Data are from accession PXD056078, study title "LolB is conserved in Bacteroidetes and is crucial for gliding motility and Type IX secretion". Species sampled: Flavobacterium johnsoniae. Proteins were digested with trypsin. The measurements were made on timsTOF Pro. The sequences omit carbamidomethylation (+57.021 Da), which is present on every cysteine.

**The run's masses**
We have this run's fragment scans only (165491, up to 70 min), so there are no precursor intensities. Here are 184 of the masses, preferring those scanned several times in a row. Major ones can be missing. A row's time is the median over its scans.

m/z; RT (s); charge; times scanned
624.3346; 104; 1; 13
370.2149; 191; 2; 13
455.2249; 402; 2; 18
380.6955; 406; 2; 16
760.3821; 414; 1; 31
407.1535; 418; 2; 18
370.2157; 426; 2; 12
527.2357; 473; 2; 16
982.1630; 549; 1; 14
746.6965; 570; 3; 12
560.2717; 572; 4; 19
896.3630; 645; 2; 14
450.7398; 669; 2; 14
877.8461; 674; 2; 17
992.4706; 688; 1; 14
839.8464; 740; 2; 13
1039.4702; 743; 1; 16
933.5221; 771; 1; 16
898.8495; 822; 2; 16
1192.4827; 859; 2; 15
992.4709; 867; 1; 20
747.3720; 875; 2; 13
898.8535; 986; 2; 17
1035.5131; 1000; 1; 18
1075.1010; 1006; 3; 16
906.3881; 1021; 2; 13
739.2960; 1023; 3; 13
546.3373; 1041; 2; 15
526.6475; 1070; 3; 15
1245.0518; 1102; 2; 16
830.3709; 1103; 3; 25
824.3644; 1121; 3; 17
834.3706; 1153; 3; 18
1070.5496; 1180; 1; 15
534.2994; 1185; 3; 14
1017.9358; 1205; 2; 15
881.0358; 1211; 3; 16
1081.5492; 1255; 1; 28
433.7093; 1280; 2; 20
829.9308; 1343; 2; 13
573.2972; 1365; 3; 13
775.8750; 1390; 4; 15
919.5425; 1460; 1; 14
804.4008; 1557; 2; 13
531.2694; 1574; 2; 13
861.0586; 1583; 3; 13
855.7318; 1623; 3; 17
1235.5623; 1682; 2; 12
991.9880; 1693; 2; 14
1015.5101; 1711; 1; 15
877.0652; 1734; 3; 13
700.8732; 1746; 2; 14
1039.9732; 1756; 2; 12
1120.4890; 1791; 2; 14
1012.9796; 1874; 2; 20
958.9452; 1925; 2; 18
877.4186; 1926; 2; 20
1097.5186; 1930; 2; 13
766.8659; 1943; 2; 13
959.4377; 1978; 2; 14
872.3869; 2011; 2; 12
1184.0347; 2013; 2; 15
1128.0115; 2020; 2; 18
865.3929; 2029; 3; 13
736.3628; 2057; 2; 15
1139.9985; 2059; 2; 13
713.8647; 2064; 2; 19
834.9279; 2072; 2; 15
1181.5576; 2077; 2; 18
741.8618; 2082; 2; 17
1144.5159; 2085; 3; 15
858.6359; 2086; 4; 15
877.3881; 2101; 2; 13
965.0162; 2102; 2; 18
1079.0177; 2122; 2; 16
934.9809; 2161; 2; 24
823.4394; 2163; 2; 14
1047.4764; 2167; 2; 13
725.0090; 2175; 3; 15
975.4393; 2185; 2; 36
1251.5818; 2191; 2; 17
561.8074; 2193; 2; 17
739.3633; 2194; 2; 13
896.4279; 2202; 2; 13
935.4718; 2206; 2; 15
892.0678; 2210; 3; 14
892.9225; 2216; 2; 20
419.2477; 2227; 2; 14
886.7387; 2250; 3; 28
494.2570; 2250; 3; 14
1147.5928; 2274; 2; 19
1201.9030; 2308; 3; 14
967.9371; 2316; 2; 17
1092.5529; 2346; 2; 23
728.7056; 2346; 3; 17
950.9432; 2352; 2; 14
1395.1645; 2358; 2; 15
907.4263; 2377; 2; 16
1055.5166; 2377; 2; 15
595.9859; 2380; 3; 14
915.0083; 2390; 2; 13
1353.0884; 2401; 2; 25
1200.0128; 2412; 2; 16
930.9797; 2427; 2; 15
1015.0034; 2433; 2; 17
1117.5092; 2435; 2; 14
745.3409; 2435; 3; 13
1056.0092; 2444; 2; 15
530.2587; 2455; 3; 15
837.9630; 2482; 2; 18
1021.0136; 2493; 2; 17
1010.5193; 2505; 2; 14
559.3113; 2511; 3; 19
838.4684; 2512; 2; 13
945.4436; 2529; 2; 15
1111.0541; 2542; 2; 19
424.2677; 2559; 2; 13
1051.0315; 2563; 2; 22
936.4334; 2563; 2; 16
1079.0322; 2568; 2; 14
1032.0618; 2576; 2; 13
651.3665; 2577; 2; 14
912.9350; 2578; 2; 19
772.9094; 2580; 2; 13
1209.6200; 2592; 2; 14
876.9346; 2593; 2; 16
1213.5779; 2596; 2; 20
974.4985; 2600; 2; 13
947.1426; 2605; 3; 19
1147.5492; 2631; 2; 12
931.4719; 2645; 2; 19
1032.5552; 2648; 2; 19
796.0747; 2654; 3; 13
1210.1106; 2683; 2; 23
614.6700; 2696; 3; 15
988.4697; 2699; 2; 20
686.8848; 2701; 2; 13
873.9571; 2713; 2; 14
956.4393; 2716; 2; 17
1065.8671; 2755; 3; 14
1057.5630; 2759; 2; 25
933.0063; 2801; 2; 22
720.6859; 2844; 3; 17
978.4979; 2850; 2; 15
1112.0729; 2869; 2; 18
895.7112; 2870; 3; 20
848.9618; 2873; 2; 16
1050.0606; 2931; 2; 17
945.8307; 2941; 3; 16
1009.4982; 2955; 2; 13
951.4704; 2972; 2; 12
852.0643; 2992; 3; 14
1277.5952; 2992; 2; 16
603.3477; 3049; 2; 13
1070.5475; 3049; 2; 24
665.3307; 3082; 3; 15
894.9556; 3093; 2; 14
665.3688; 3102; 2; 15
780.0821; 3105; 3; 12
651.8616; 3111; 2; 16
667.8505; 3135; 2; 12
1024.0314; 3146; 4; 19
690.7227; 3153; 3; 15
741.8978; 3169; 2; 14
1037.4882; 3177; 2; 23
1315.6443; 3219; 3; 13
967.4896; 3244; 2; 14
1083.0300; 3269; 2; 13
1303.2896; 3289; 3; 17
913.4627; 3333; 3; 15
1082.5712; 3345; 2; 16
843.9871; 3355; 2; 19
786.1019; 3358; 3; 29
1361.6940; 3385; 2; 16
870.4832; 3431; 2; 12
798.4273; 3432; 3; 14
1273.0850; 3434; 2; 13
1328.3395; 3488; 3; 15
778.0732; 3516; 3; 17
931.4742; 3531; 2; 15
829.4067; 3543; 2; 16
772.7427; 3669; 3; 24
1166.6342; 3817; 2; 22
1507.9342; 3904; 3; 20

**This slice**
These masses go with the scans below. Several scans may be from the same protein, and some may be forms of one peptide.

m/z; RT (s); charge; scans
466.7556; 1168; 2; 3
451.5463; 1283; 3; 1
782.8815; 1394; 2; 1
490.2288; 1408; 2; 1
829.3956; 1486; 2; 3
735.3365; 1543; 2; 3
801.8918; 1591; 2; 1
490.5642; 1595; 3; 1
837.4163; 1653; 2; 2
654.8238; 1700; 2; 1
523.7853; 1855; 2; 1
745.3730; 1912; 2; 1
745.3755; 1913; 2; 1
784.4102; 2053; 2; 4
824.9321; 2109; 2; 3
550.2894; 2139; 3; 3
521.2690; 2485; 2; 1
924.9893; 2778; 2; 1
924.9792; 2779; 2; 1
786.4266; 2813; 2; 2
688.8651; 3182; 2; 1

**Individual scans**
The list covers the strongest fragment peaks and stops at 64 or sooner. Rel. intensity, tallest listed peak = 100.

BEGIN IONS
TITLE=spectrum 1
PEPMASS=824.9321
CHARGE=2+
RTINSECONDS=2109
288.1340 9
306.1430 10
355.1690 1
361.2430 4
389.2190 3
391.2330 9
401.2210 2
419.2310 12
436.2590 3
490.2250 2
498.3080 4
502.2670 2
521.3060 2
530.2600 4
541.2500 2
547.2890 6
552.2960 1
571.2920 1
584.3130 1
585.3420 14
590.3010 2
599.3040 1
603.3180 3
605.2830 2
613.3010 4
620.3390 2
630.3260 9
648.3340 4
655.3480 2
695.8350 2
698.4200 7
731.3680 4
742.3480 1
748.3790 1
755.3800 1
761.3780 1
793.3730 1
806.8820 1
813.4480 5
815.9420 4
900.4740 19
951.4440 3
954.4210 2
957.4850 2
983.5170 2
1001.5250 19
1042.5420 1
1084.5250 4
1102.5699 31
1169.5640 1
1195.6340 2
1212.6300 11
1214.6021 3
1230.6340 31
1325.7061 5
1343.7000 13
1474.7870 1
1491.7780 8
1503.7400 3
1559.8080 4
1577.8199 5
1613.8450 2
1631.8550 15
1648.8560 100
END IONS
Marked peaks: 288.1340 -> b3-H2O, 306.1430 -> b3, 361.2430 -> y3, 389.2190 -> int(FLQ), 391.2330 -> a4, 401.2210 -> b4-H2O, 419.2310 -> b4, 498.3080 -> y4, 530.2600 -> b5-NH3, 547.2890 -> b5, 585.3420 -> y5, 620.3390 -> a6, 630.3260 -> b6-H2O, 648.3340 -> b6, 698.4200 -> y6, 731.3680 -> b7-H2O, 813.4480 -> y7, 900.4740 -> y8, 951.4440 -> b9, 983.5170 -> y9-H2O, 1001.5250 -> y9, 1102.5699 -> y10, 1212.6300 -> y11-H2O, 1230.6340 -> y11, 1325.7061 -> y12-H2O, 1343.7000 -> y12, 1559.8080 -> y14-H2O, 1577.8199 -> y14, 1648.8560 -> parent
Potential peptides: {"ASFLQTTSDISHTIK": "very strong"}

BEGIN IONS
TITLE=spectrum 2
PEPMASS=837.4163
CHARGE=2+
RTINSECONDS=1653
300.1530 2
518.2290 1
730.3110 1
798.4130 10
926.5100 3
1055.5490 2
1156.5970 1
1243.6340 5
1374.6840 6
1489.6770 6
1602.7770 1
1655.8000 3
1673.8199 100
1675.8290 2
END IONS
Marked peaks: 300.1530 -> b3, 518.2290 -> b5, 730.3110 -> b7-H2O, 798.4130 -> y6, 926.5100 -> y7, 1055.5490 -> y8, 1156.5970 -> y9, 1243.6340 -> y10, 1374.6840 -> y11, 1489.6770 -> y12, 1602.7770 -> y13, 1673.8199 -> parent
Potential peptides: {"ALDMSTEKPYYVTR": "very strong"}

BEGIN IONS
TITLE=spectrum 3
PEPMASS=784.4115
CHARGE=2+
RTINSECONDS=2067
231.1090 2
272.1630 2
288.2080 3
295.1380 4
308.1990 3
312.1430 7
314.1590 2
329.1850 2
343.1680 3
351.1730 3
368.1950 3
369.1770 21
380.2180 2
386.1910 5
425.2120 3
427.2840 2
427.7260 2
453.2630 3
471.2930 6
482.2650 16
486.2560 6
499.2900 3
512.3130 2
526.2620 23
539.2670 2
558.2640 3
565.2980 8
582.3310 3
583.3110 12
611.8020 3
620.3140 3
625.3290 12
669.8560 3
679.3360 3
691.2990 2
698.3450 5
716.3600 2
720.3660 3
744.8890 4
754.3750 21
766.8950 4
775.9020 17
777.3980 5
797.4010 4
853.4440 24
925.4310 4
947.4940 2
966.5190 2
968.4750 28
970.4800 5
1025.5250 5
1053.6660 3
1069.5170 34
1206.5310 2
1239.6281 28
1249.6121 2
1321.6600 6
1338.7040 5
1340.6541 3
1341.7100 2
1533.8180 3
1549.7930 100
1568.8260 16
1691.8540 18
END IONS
Marked peaks: 272.1630 -> int(GLT), 329.1850 -> b3, 368.1950 -> b4-H2O, 369.1770 -> b4-NH3, 425.2120 -> y3, 471.2930 -> a5, 482.2650 -> b5-NH3, 499.2900 -> b5, 526.2620 -> y4, 582.3310 -> b6-H2O, 583.3110 -> b6-NH3, 611.8020 -> y11-NH3 2+, 620.3140 -> y11 2+, 625.3290 -> y5, 669.8560 -> y12 2+, 698.3450 -> b7-NH3, 720.3660 -> y13 2+, 754.3750 -> y6, 775.9020 -> parent-NH3 2+, 797.4010 -> b8-NH3, 853.4440 -> y7, 968.4750 -> y8, 1025.5250 -> b10-NH3, 1069.5170 -> y9, 1239.6281 -> y11, 1321.6600 -> y12-NH3, 1338.7040 -> y12
Potential peptides: {"QTVGLTDVEVTYSR": "strong"}

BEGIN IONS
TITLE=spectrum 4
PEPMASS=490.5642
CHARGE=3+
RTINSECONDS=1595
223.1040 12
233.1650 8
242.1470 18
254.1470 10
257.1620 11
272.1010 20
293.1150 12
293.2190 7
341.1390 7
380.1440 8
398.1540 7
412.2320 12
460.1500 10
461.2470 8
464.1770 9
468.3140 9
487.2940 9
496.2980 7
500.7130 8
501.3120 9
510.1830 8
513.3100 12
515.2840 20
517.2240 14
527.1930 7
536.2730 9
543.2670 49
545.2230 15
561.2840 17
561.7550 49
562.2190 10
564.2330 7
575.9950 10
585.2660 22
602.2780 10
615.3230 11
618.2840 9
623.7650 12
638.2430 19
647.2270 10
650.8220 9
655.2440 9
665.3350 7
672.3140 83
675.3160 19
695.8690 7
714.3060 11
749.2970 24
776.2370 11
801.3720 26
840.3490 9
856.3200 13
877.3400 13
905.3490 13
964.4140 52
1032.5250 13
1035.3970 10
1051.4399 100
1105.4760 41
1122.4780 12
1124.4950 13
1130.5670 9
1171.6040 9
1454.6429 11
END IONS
Marked peaks: 380.1440 -> int(SYE), 412.2320 -> y3, 517.2240 -> y8-H2O 2+, 543.2670 -> y4, 561.7550 -> y9 2+, 618.2840 -> y10 2+, 672.3140 -> y5, 964.4140 -> y7, 1051.4399 -> y8, 1105.4760 -> y9-NH3, 1122.4780 -> y9
Potential peptides: {"SFIASYEEMHQK": "very strong"}

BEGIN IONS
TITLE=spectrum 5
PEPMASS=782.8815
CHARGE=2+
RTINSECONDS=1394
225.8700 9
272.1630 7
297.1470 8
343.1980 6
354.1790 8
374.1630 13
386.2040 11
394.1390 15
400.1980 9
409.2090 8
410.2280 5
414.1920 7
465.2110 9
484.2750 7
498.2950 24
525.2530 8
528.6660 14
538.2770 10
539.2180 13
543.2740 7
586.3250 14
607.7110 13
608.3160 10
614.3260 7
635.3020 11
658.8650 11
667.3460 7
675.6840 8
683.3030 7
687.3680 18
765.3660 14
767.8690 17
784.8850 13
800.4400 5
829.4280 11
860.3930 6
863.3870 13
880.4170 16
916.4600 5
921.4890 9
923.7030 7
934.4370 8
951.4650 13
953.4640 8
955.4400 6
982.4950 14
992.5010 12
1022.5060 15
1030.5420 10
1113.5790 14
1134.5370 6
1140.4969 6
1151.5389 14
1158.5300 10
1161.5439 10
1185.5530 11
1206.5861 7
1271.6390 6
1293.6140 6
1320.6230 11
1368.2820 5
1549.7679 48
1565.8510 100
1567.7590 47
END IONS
Marked peaks: 272.1630 -> b3, 343.1980 -> b4, 543.2740 -> b6, 586.3250 -> a7, 614.3260 -> b7, 635.3020 -> y5-NH3, 667.3460 -> b8-H2O, 863.3870 -> y7-NH3, 880.4170 -> y7, 934.4370 -> y8-NH3, 951.4650 -> y8, 1022.5060 -> y9, 1151.5389 -> y10, 1293.6140 -> y12
Potential peptides: {"SLAAAEAANNQDYVK": "strong"}

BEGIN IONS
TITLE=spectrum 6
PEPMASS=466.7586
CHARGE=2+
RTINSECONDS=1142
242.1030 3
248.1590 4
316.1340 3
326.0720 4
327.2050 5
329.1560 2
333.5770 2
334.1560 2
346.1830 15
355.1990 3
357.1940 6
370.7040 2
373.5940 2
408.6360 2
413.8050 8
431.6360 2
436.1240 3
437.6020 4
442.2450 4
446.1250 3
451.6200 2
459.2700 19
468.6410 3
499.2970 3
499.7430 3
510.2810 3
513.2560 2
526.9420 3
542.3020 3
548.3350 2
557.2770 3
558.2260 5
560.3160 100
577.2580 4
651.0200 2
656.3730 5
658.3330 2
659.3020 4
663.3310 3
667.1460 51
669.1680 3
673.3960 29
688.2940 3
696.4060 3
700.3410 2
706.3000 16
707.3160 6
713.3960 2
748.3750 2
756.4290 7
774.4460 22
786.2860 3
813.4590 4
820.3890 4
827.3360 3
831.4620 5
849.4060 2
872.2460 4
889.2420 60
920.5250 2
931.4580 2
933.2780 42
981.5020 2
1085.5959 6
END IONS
Marked peaks: 329.1560 -> y3-NH3, 346.1830 -> y3, 355.1990 -> b4-H2O, 442.2450 -> y4-NH3, 459.2700 -> y4, 542.3020 -> y5-H2O, 560.3160 -> y5, 656.3730 -> y6-NH3, 673.3960 -> y6, 756.4290 -> y7-H2O, 774.4460 -> y7, 813.4590 -> y8-H2O, 831.4620 -> y8
Potential peptides: {"TGTITIGNR": "very strong"}

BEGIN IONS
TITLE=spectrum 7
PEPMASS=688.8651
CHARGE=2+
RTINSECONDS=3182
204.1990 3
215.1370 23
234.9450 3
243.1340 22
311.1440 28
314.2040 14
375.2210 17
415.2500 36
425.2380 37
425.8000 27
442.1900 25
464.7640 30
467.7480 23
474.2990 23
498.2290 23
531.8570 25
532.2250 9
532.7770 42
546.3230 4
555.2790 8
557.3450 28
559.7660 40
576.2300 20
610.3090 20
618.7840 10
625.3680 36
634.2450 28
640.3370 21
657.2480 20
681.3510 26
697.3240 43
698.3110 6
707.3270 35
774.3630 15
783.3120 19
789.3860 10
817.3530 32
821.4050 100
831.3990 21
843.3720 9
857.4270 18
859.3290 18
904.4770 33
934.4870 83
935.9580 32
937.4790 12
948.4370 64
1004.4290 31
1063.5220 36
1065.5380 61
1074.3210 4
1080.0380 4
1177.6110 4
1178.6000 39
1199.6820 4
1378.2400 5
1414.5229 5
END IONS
Marked peaks: 314.2040 -> b3, 425.2380 -> b4-H2O, 467.7480 -> y8 2+, 474.2990 -> y4, 625.3680 -> b6-H2O, 821.4050 -> y7, 934.4870 -> y8, 1063.5220 -> y9
Potential peptides: {"SILELSEMIDVK": "weak", "SILELSEMLDVK": "weak"}
The I/L forms fit the peaks equally well.

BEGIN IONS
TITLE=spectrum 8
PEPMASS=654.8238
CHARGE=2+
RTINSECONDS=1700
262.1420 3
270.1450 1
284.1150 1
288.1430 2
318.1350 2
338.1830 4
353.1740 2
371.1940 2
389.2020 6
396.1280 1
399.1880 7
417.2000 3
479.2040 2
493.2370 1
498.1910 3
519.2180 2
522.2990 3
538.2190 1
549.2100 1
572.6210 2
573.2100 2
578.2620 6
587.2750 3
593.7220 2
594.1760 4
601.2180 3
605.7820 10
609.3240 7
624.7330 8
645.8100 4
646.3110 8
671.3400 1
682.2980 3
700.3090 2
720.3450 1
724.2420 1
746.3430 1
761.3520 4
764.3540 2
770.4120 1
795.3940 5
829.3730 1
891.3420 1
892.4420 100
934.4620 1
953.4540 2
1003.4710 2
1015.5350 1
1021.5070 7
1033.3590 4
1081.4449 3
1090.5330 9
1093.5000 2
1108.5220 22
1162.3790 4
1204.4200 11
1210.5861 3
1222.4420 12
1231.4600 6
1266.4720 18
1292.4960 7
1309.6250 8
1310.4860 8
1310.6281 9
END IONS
Marked peaks: 262.1420 -> y2, 270.1450 -> b3-H2O, 389.2020 -> y7-H2O 2+, 399.1880 -> b4-H2O, 417.2000 -> b4, 522.2990 -> y4, 609.3240 -> y5, 645.8100 -> parent-H2O 2+, 646.3110 -> parent-NH3 2+, 682.2980 -> b7-H2O, 700.3090 -> b7, 720.3450 -> y6-H2O, 795.3940 -> y7, 892.4420 -> y8, 1003.4710 -> y9-H2O, 1021.5070 -> y9, 1108.5220 -> y10
Potential peptides: {"VTSEPGESFLDK": "very strong"}

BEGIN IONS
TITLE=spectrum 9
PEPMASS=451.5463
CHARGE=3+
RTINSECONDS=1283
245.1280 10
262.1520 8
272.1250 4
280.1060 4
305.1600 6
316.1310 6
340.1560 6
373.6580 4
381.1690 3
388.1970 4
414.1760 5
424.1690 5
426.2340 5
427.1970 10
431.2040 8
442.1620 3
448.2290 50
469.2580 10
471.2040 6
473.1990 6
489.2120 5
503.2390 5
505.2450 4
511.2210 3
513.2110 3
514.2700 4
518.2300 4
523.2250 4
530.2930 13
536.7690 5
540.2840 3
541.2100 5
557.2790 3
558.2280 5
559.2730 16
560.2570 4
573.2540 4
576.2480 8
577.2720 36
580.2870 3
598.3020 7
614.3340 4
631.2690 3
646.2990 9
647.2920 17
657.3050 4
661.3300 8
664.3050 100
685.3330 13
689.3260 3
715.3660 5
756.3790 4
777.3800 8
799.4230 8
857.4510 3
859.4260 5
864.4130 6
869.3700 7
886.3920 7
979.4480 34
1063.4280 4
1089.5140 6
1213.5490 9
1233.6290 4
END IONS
Marked peaks: 245.1280 -> y2-NH3, 262.1520 -> y2, 316.1310 -> int(EW), 431.2040 -> y3-NH3, 448.2290 -> y3, 471.2040 -> b4-H2O, 489.2120 -> b4, 558.2280 -> b5-H2O, 576.2480 -> b5, 577.2720 -> y4, 646.2990 -> y5-H2O, 661.3300 -> a6, 664.3050 -> y5, 689.3260 -> b6, 777.3800 -> y6, 864.4130 -> y7, 979.4480 -> y8
Potential peptides: {"MNKDSISEWSR": "very strong"}

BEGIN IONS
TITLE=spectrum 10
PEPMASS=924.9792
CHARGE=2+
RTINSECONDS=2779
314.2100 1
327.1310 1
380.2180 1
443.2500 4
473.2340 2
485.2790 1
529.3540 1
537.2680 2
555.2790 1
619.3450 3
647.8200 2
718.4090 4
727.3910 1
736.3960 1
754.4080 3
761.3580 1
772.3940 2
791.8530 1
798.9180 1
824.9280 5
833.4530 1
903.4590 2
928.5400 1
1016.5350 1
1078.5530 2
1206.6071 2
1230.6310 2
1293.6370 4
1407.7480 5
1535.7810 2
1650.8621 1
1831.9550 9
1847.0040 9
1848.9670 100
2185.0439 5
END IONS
Marked peaks: 314.2100 -> b3, 443.2500 -> b4, 473.2340 -> y4-H2O, 619.3450 -> y5, 718.4090 -> y6, 754.4080 -> b7-H2O, 824.9280 -> y14 2+, 903.4590 -> b8, 1016.5350 -> b9, 1206.6071 -> y10, 1230.6310 -> b11, 1293.6370 -> y11, 1535.7810 -> y13, 1848.9670 -> parent
Potential peptides: {"SILELSEMLDVKNETK": "very strong"}

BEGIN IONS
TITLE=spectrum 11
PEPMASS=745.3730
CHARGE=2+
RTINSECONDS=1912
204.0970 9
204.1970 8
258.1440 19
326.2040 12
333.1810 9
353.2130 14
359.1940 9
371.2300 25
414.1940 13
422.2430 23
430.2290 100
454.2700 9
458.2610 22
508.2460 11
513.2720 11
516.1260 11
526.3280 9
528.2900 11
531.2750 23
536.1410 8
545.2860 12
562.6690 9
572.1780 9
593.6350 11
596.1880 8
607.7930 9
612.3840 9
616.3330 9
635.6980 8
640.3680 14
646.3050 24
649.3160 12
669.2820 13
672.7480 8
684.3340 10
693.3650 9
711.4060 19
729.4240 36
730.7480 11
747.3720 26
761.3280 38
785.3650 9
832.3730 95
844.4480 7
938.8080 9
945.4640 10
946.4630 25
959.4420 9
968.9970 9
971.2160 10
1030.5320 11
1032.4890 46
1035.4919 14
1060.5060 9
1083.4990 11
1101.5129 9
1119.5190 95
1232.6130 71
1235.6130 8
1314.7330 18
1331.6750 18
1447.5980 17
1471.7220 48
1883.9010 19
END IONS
Marked peaks: 258.1440 -> b3, 333.1810 -> y3, 353.2130 -> b4-H2O, 359.1940 -> int(SSLA), 371.2300 -> b4, 430.2290 -> y4, 458.2610 -> b5, 513.2720 -> y5-H2O, 531.2750 -> y5, 545.2860 -> b6, 607.7930 -> y12-H2O 2+, 640.3680 -> b7-H2O, 646.3050 -> y6, 711.4060 -> b8-H2O, 729.4240 -> b8, 761.3280 -> y7, 832.3730 -> y8, 844.4480 -> b9, 945.4640 -> y9, 1032.4890 -> y10, 1060.5060 -> b11, 1101.5129 -> y11-H2O, 1119.5190 -> y11, 1232.6130 -> y12, 1331.6750 -> y13
Potential peptides: {"SAVLSSLADDTPEGK": "very strong"}

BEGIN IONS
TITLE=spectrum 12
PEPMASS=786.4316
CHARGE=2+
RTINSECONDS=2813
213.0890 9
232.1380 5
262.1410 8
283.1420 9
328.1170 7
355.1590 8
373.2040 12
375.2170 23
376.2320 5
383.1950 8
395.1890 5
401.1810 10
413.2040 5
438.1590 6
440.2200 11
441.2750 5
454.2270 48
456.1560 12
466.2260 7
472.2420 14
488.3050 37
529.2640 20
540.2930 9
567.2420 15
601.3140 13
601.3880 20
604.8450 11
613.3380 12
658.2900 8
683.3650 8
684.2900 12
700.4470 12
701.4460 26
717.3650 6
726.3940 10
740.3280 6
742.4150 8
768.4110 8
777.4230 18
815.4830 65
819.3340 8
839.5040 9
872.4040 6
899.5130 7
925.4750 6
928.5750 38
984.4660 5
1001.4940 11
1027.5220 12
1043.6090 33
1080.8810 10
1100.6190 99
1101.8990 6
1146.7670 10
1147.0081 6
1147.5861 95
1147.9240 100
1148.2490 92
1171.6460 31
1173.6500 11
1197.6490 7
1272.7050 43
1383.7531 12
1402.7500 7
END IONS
Marked peaks: 262.1410 -> y2, 375.2170 -> y3, 383.1950 -> b4-H2O, 454.2270 -> b5-H2O, 472.2420 -> b5, 488.3050 -> y4, 529.2640 -> b6, 601.3880 -> y5, 700.4470 -> y6, 777.4230 -> parent-H2O 2+, 815.4830 -> y7, 872.4040 -> b9, 928.5750 -> y8, 1043.6090 -> y9, 1100.6190 -> y10, 1171.6460 -> y11, 1197.6490 -> b12, 1272.7050 -> y12, 1383.7531 -> y13-H2O
Potential peptides: {"AVETAGDIDVLLLDK": "very strong"}

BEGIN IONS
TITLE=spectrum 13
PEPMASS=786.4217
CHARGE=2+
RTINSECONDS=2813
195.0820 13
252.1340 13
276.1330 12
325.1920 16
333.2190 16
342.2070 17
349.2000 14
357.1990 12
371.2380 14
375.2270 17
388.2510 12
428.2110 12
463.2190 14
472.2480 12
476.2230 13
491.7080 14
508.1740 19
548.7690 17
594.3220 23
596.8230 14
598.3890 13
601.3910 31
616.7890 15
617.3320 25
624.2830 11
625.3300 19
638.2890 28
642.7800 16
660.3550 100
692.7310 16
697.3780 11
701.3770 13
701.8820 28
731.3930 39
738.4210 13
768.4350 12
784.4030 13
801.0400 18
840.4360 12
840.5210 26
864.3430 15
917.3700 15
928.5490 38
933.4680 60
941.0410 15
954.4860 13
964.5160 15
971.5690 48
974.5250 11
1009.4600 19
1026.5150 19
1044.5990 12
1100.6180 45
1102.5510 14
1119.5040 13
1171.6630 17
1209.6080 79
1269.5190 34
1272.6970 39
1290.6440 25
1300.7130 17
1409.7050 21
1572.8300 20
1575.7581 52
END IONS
The same precursor as scan 12 and at about the same time. Shared peaks include that scan's b5, y3, y5, y10, y11 and y12.
Marked peaks: 375.2270 -> y3, 472.2480 -> b5, 601.3910 -> y5, 701.3770 -> y13 2+, 1100.6180 -> y10, 1171.6630 -> y11, 1272.6970 -> y12
Potential peptides: {"AVETAGDIDVLLLDK": "strong"}

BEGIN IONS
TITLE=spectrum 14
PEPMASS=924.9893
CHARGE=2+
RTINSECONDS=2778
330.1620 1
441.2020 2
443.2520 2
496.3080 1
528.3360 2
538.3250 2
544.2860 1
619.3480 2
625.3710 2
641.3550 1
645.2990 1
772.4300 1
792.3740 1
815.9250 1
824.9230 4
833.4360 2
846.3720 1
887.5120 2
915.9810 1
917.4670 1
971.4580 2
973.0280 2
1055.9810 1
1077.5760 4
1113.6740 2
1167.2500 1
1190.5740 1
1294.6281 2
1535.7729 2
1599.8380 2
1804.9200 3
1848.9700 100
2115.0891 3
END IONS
Same precursor as scan 10 and at about the same time. Shared peaks include scan 10's b4, y5, y13 and y14 2+.
Marked peaks: 443.2520 -> b4, 538.3250 -> b5-H2O, 619.3480 -> y5, 625.3710 -> b6-H2O, 815.9250 -> y14-H2O 2+, 824.9230 -> y14 2+, 833.4360 -> y7, 915.9810 -> parent-H2O 2+, 1077.5760 -> y9, 1535.7729 -> y13, 1848.9700 -> parent
Potential peptides: {"SILELSEMLDVKNETK": "strong"}

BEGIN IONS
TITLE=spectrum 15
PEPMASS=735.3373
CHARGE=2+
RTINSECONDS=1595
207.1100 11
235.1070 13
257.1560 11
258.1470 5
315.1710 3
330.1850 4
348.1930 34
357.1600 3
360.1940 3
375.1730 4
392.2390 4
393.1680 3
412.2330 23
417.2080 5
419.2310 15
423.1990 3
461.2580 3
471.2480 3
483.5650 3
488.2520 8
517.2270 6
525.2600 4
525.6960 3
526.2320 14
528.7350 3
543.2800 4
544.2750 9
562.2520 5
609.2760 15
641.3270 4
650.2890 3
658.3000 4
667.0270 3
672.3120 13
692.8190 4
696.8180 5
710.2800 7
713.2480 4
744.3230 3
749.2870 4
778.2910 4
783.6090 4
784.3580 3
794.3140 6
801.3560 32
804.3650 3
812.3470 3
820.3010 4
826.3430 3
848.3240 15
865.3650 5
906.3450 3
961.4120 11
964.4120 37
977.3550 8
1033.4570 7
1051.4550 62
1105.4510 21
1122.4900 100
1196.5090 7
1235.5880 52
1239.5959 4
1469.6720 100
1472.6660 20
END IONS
Same neutral mass as scan 4, at another charge and at about the same time. Shared peaks include scan 4's y3, y4, y5, y7, y8 and y9.
Marked peaks: 207.1100 -> a2, 235.1070 -> b2, 258.1470 -> y2-NH3, 330.1850 -> b3-H2O, 348.1930 -> b3, 412.2330 -> y3, 419.2310 -> b4, 488.2520 -> b5-H2O, 517.2270 -> y8-H2O 2+, 525.2600 -> y4-H2O, 526.2320 -> y8 2+, 543.2800 -> y4, 609.2760 -> y10-H2O 2+, 672.3120 -> y5, 801.3560 -> y6, 964.4120 -> y7, 1033.4570 -> y8-H2O, 1051.4550 -> y8, 1105.4510 -> y9-NH3, 1122.4900 -> y9, 1235.5880 -> y10, 1469.6720 -> parent
Potential peptides: {"SFIASYEEMHQK": "very strong"}

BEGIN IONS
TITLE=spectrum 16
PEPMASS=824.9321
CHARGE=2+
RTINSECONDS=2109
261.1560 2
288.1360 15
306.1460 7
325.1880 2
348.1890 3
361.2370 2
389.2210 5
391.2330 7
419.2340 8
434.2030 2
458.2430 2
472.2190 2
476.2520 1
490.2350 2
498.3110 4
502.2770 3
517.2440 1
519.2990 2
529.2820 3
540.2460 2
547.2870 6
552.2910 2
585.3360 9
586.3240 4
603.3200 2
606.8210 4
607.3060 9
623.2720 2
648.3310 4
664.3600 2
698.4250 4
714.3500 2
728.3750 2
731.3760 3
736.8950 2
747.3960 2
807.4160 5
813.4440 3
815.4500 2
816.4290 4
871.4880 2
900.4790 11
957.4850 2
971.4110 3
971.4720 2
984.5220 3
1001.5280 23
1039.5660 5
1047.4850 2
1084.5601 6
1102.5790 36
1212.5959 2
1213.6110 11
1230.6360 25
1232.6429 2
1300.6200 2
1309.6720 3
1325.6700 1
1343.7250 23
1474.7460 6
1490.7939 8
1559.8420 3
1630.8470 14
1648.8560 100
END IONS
The same precursor as scan 1 and at about the same time. The peaks in common include that scan's y5, y6, y7, y8, y9, y10, y11 and y12.
Marked peaks: 288.1360 -> b3-H2O, 306.1460 -> b3, 389.2210 -> int(FLQ), 391.2330 -> a4, 419.2340 -> b4, 476.2520 -> int(SFLQ), 498.3110 -> y4, 529.2820 -> b5-H2O, 547.2870 -> b5, 585.3360 -> y5, 606.8210 -> y11-H2O 2+, 607.3060 -> y11-NH3 2+, 648.3310 -> b6, 698.4250 -> y6, 731.3760 -> b7-H2O, 736.8950 -> y13-H2O 2+, 813.4440 -> y7, 816.4290 -> parent-NH3 2+, 900.4790 -> y8, 1001.5280 -> y9, 1047.4850 -> b10-NH3, 1084.5601 -> y10-H2O, 1102.5790 -> y10, 1213.6110 -> y11-NH3, 1230.6360 -> y11, 1343.7250 -> y12, 1490.7939 -> y13, 1648.8560 -> parent
Potential peptides: {"ASFLQTTSDISHTIK": "very strong"}

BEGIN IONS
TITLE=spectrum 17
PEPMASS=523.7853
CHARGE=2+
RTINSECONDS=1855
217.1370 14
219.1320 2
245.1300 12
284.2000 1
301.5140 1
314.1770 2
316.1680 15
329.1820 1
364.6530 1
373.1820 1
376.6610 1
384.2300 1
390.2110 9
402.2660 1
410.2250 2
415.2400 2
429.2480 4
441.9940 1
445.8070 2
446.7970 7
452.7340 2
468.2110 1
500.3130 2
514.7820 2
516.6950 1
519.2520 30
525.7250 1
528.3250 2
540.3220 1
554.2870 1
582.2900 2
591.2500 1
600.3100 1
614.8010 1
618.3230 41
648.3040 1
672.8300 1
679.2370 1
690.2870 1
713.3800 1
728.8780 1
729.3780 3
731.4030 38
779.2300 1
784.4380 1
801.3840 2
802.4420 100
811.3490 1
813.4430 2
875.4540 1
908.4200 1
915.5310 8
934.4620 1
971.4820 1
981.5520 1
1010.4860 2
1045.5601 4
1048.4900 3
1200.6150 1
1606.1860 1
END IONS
Marked peaks: 217.1370 -> a2, 245.1300 -> b2, 316.1680 -> b3, 373.1820 -> y4-NH3, 390.2110 -> y4, 429.2480 -> b4, 514.7820 -> parent-H2O 2+, 519.2520 -> y5, 528.3250 -> b5, 600.3100 -> y6-H2O, 618.3230 -> y6, 713.3800 -> y7-H2O, 731.4030 -> y7, 784.4380 -> y8-H2O, 802.4420 -> y8, 915.5310 -> y9
Potential peptides: {"MIALVEGASR": "very strong"}

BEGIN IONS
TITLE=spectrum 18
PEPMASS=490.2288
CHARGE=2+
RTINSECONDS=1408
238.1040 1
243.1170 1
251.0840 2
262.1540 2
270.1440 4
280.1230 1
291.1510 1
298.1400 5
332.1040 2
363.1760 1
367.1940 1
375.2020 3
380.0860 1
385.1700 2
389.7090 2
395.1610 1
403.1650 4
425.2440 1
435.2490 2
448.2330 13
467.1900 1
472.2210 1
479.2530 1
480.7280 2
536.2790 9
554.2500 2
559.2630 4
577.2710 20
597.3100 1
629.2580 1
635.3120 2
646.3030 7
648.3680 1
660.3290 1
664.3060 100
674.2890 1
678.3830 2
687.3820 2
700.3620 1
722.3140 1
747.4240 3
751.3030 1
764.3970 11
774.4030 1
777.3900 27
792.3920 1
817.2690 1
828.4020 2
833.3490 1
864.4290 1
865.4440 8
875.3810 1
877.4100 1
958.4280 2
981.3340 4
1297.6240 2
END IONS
Relative to scan 9, this peptide measures about 373.17 Da lighter. Shared peaks include scan 9's y2, y3, y4, y5, y6 and y7.
Marked peaks: 262.1540 -> y2, 298.1400 -> b3-H2O, 385.1700 -> b4-H2O, 403.1650 -> int(SEW), 448.2330 -> y3, 559.2630 -> y4-H2O, 577.2710 -> y4, 646.3030 -> y5-H2O, 664.3060 -> y5, 777.3900 -> y6, 864.4290 -> y7
Potential peptides: {"DSISEWSR": "very strong"}

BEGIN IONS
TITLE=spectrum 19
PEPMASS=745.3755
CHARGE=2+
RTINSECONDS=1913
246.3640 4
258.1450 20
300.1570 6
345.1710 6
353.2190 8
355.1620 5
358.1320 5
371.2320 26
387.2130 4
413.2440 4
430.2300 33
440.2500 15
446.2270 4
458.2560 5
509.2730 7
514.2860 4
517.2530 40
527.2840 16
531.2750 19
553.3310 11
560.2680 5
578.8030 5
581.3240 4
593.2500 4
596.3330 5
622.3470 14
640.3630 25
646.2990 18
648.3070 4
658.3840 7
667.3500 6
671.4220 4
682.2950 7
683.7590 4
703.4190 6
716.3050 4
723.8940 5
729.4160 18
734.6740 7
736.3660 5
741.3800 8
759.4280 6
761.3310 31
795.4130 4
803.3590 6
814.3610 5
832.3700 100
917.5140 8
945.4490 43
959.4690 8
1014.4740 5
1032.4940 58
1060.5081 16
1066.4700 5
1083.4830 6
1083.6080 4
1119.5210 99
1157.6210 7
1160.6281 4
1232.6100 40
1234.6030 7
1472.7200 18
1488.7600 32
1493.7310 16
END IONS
Same precursor as scan 11 and at about the same time. Shared peaks include that scan's y5, y6, y7, y8, y9, y10, y11 and y12.
Marked peaks: 258.1450 -> b3, 300.1570 -> int(LAD), 353.2190 -> b4-H2O, 371.2320 -> b4, 430.2300 -> y4, 440.2500 -> b5-H2O, 458.2560 -> b5, 527.2840 -> b6-H2O, 531.2750 -> y5, 560.2680 -> y11 2+, 640.3630 -> b7-H2O, 646.2990 -> y6, 658.3840 -> b7, 729.4160 -> b8, 736.3660 -> parent-H2O 2+, 761.3310 -> y7, 814.3610 -> y8-H2O, 832.3700 -> y8, 945.4490 -> y9, 959.4690 -> b10, 1014.4740 -> y10-H2O, 1032.4940 -> y10, 1060.5081 -> b11, 1119.5210 -> y11, 1232.6100 -> y12
Potential peptides: {"SAVLSSLADDTPEGK": "very strong"}

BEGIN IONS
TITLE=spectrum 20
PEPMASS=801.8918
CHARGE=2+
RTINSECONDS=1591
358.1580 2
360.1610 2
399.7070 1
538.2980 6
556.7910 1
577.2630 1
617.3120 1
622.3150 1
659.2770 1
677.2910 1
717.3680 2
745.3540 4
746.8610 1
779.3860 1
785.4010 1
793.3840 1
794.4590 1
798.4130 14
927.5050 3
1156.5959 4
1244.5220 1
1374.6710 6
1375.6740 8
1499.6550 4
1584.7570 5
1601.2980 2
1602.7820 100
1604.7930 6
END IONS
Relative to scan 2, the neutral mass is about 71.05 Da lighter. The peaks in common include that scan's y6, y9 and y11.
Marked peaks: 360.1610 -> b3, 399.7070 -> y6 2+, 538.2980 -> y4, 622.3150 -> y10 2+, 659.2770 -> b6-H2O, 677.2910 -> b6, 745.3540 -> y12 2+, 793.3840 -> parent-NH3 2+, 798.4130 -> y6, 1156.5959 -> y9, 1374.6710 -> y11, 1375.6740 -> y11 isotope, 1602.7820 -> parent
Potential peptides: {"LDMSTEKPYYVTR": "very strong"}

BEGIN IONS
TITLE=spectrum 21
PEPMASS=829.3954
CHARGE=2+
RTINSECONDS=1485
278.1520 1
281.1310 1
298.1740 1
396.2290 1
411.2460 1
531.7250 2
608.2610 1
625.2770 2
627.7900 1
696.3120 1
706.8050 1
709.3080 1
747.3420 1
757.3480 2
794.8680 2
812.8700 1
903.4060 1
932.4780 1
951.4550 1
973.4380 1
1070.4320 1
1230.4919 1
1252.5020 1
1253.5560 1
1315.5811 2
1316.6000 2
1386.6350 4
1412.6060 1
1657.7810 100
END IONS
Marked peaks: 396.2290 -> b5-H2O, 951.4550 -> y8, 1315.5811 -> y12, 1386.6350 -> y13, 1412.6060 -> b14, 1657.7810 -> parent
Potential peptides: {"ASLAAAEAANNQDYVK and a sodium ion in place of a proton (+21.982 Da), position not fixed by the fragments": "weak"}

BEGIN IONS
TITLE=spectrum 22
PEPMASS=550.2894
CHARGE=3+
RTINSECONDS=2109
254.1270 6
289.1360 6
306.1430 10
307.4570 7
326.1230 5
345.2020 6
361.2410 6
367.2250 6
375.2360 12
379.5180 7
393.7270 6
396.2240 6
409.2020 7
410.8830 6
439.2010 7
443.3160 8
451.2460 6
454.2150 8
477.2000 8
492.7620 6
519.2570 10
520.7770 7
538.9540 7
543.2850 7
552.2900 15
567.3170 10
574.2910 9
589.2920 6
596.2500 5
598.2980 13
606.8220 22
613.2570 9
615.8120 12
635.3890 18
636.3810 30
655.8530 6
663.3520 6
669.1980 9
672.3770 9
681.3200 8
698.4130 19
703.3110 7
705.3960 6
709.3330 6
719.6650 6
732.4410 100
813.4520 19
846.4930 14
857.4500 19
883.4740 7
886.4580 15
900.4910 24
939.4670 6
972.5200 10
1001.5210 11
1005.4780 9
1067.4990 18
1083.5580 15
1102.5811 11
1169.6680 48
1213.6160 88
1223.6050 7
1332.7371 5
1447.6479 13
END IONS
Same neutral mass as scan 1, in a different charge state and at about the same time. Recurring here: that scan's b3, y3, y6, y7, y8, y9 and y10.
Marked peaks: 306.1430 -> b3, 361.2410 -> y3, 492.7620 -> y9-NH3 2+, 543.2850 -> y10-NH3 2+, 567.3170 -> y5-H2O, 606.8220 -> y11-H2O 2+, 615.8120 -> y11 2+, 663.3520 -> y12-H2O 2+, 698.4130 -> y6, 813.4520 -> y7, 900.4910 -> y8, 1001.5210 -> y9, 1102.5811 -> y10, 1213.6160 -> y11-NH3
Potential peptides: {"ASFLQTTSDISHTIK": "very strong"}

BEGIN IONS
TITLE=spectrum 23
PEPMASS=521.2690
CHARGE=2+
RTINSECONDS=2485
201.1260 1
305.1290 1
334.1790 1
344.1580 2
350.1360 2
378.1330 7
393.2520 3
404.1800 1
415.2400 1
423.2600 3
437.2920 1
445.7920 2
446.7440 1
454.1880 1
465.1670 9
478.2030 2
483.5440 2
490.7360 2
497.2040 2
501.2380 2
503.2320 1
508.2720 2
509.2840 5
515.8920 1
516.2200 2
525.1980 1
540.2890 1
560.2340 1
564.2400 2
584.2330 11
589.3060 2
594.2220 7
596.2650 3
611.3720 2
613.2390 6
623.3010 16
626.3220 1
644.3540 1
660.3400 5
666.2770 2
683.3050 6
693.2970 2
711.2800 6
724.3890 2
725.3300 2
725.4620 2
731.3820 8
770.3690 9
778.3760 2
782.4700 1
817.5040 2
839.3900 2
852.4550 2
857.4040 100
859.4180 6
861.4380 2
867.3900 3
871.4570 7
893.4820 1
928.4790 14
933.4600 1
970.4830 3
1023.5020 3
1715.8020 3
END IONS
Marked peaks: 350.1360 -> int(SFD), 393.2520 -> y3, 508.2720 -> y4, 525.1980 -> int(FDDF), 623.3010 -> y5, 770.3690 -> y6, 839.3900 -> y7-H2O, 857.4040 -> y7, 970.4830 -> y8
Potential peptides: {"AISFDDFVK": "very strong"}
Another precursor seems to contribute: IGFDVSLYK, 2+, precursor 521.28. Ions: 423.2600 -> y3, 724.3890 -> y6, 871.4570 -> y7, 928.4790 -> y8

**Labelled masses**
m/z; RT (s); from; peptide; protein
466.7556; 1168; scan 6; TGTITIGNR; kdpB
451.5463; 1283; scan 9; MNKDSISEWSR; DUF2911 domain-containing protein (A0A1M5V0K1)
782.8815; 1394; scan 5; SLAAAEAANNQDYVK; DUF2911 domain-containing protein (A0A1M5V0K1)
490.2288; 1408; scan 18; DSISEWSR; DUF2911 domain-containing protein (A0A1M5V0K1)
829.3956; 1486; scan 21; ASLAAAEAANNQDYVK with a sodium ion in place of a proton (+21.982 Da) (unlocalised) (only a guess); DUF2911 domain-containing protein (A0A1M5V0K1), if the peptide is right
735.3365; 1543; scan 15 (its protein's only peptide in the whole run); SFIASYEEMHQK; DUF3298/DUF4163 domain-containing protein (A0A1M5S322) (rests on one peptide)
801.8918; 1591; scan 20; LDMSTEKPYYVTR; DUF2911 domain-containing protein (A0A1M5V0K1)
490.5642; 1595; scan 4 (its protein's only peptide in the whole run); SFIASYEEMHQK; DUF3298/DUF4163 domain-containing protein (A0A1M5S322) (rests on one peptide)
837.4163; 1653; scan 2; ALDMSTEKPYYVTR; DUF2911 domain-containing protein (A0A1M5V0K1)
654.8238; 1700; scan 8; VTSEPGESFLDK; kdpB
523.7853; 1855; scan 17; MIALVEGASR; kdpB
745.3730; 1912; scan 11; SAVLSSLADDTPEGK; kdpB
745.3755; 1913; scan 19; SAVLSSLADDTPEGK; kdpB
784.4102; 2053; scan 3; QTVGLTDVEVTYSR; DUF2911 domain-containing protein (A0A1M5V0K1)
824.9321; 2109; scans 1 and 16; ASFLQTTSDISHTIK; kdpB
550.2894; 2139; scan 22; ASFLQTTSDISHTIK; kdpB
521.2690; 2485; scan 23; AISFDDFVK; kdpB
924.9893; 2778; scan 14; SILELSEMLDVKNETK; kdpB
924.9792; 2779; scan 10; SILELSEMLDVKNETK; kdpB
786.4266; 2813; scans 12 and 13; AVETAGDIDVLLLDK; kdpB
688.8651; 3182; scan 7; SILELSEMIDVK (I or L uncertain); kdpB

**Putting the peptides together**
- Scans 1, 6, 7, 8, 10, 11, 12, 13, 14, 16, 17, 19, 22 and 23: 9 peptides of Potassium-transporting ATPase ATP-binding subunit (kdpB, A5FIF8). These scans cover residues 190-211, 293-316 and 326-380 of its 685 residues.
- Scans 2, 3, 5, 9, 18 and 20: 6 peptides of DUF2911 domain-containing protein (SAMN05444388_11577, A0A1M5V0K1). These scans cover residues 34-47, 220-233 and 255-280 of its 280 residues. Scan 21 may belong here too.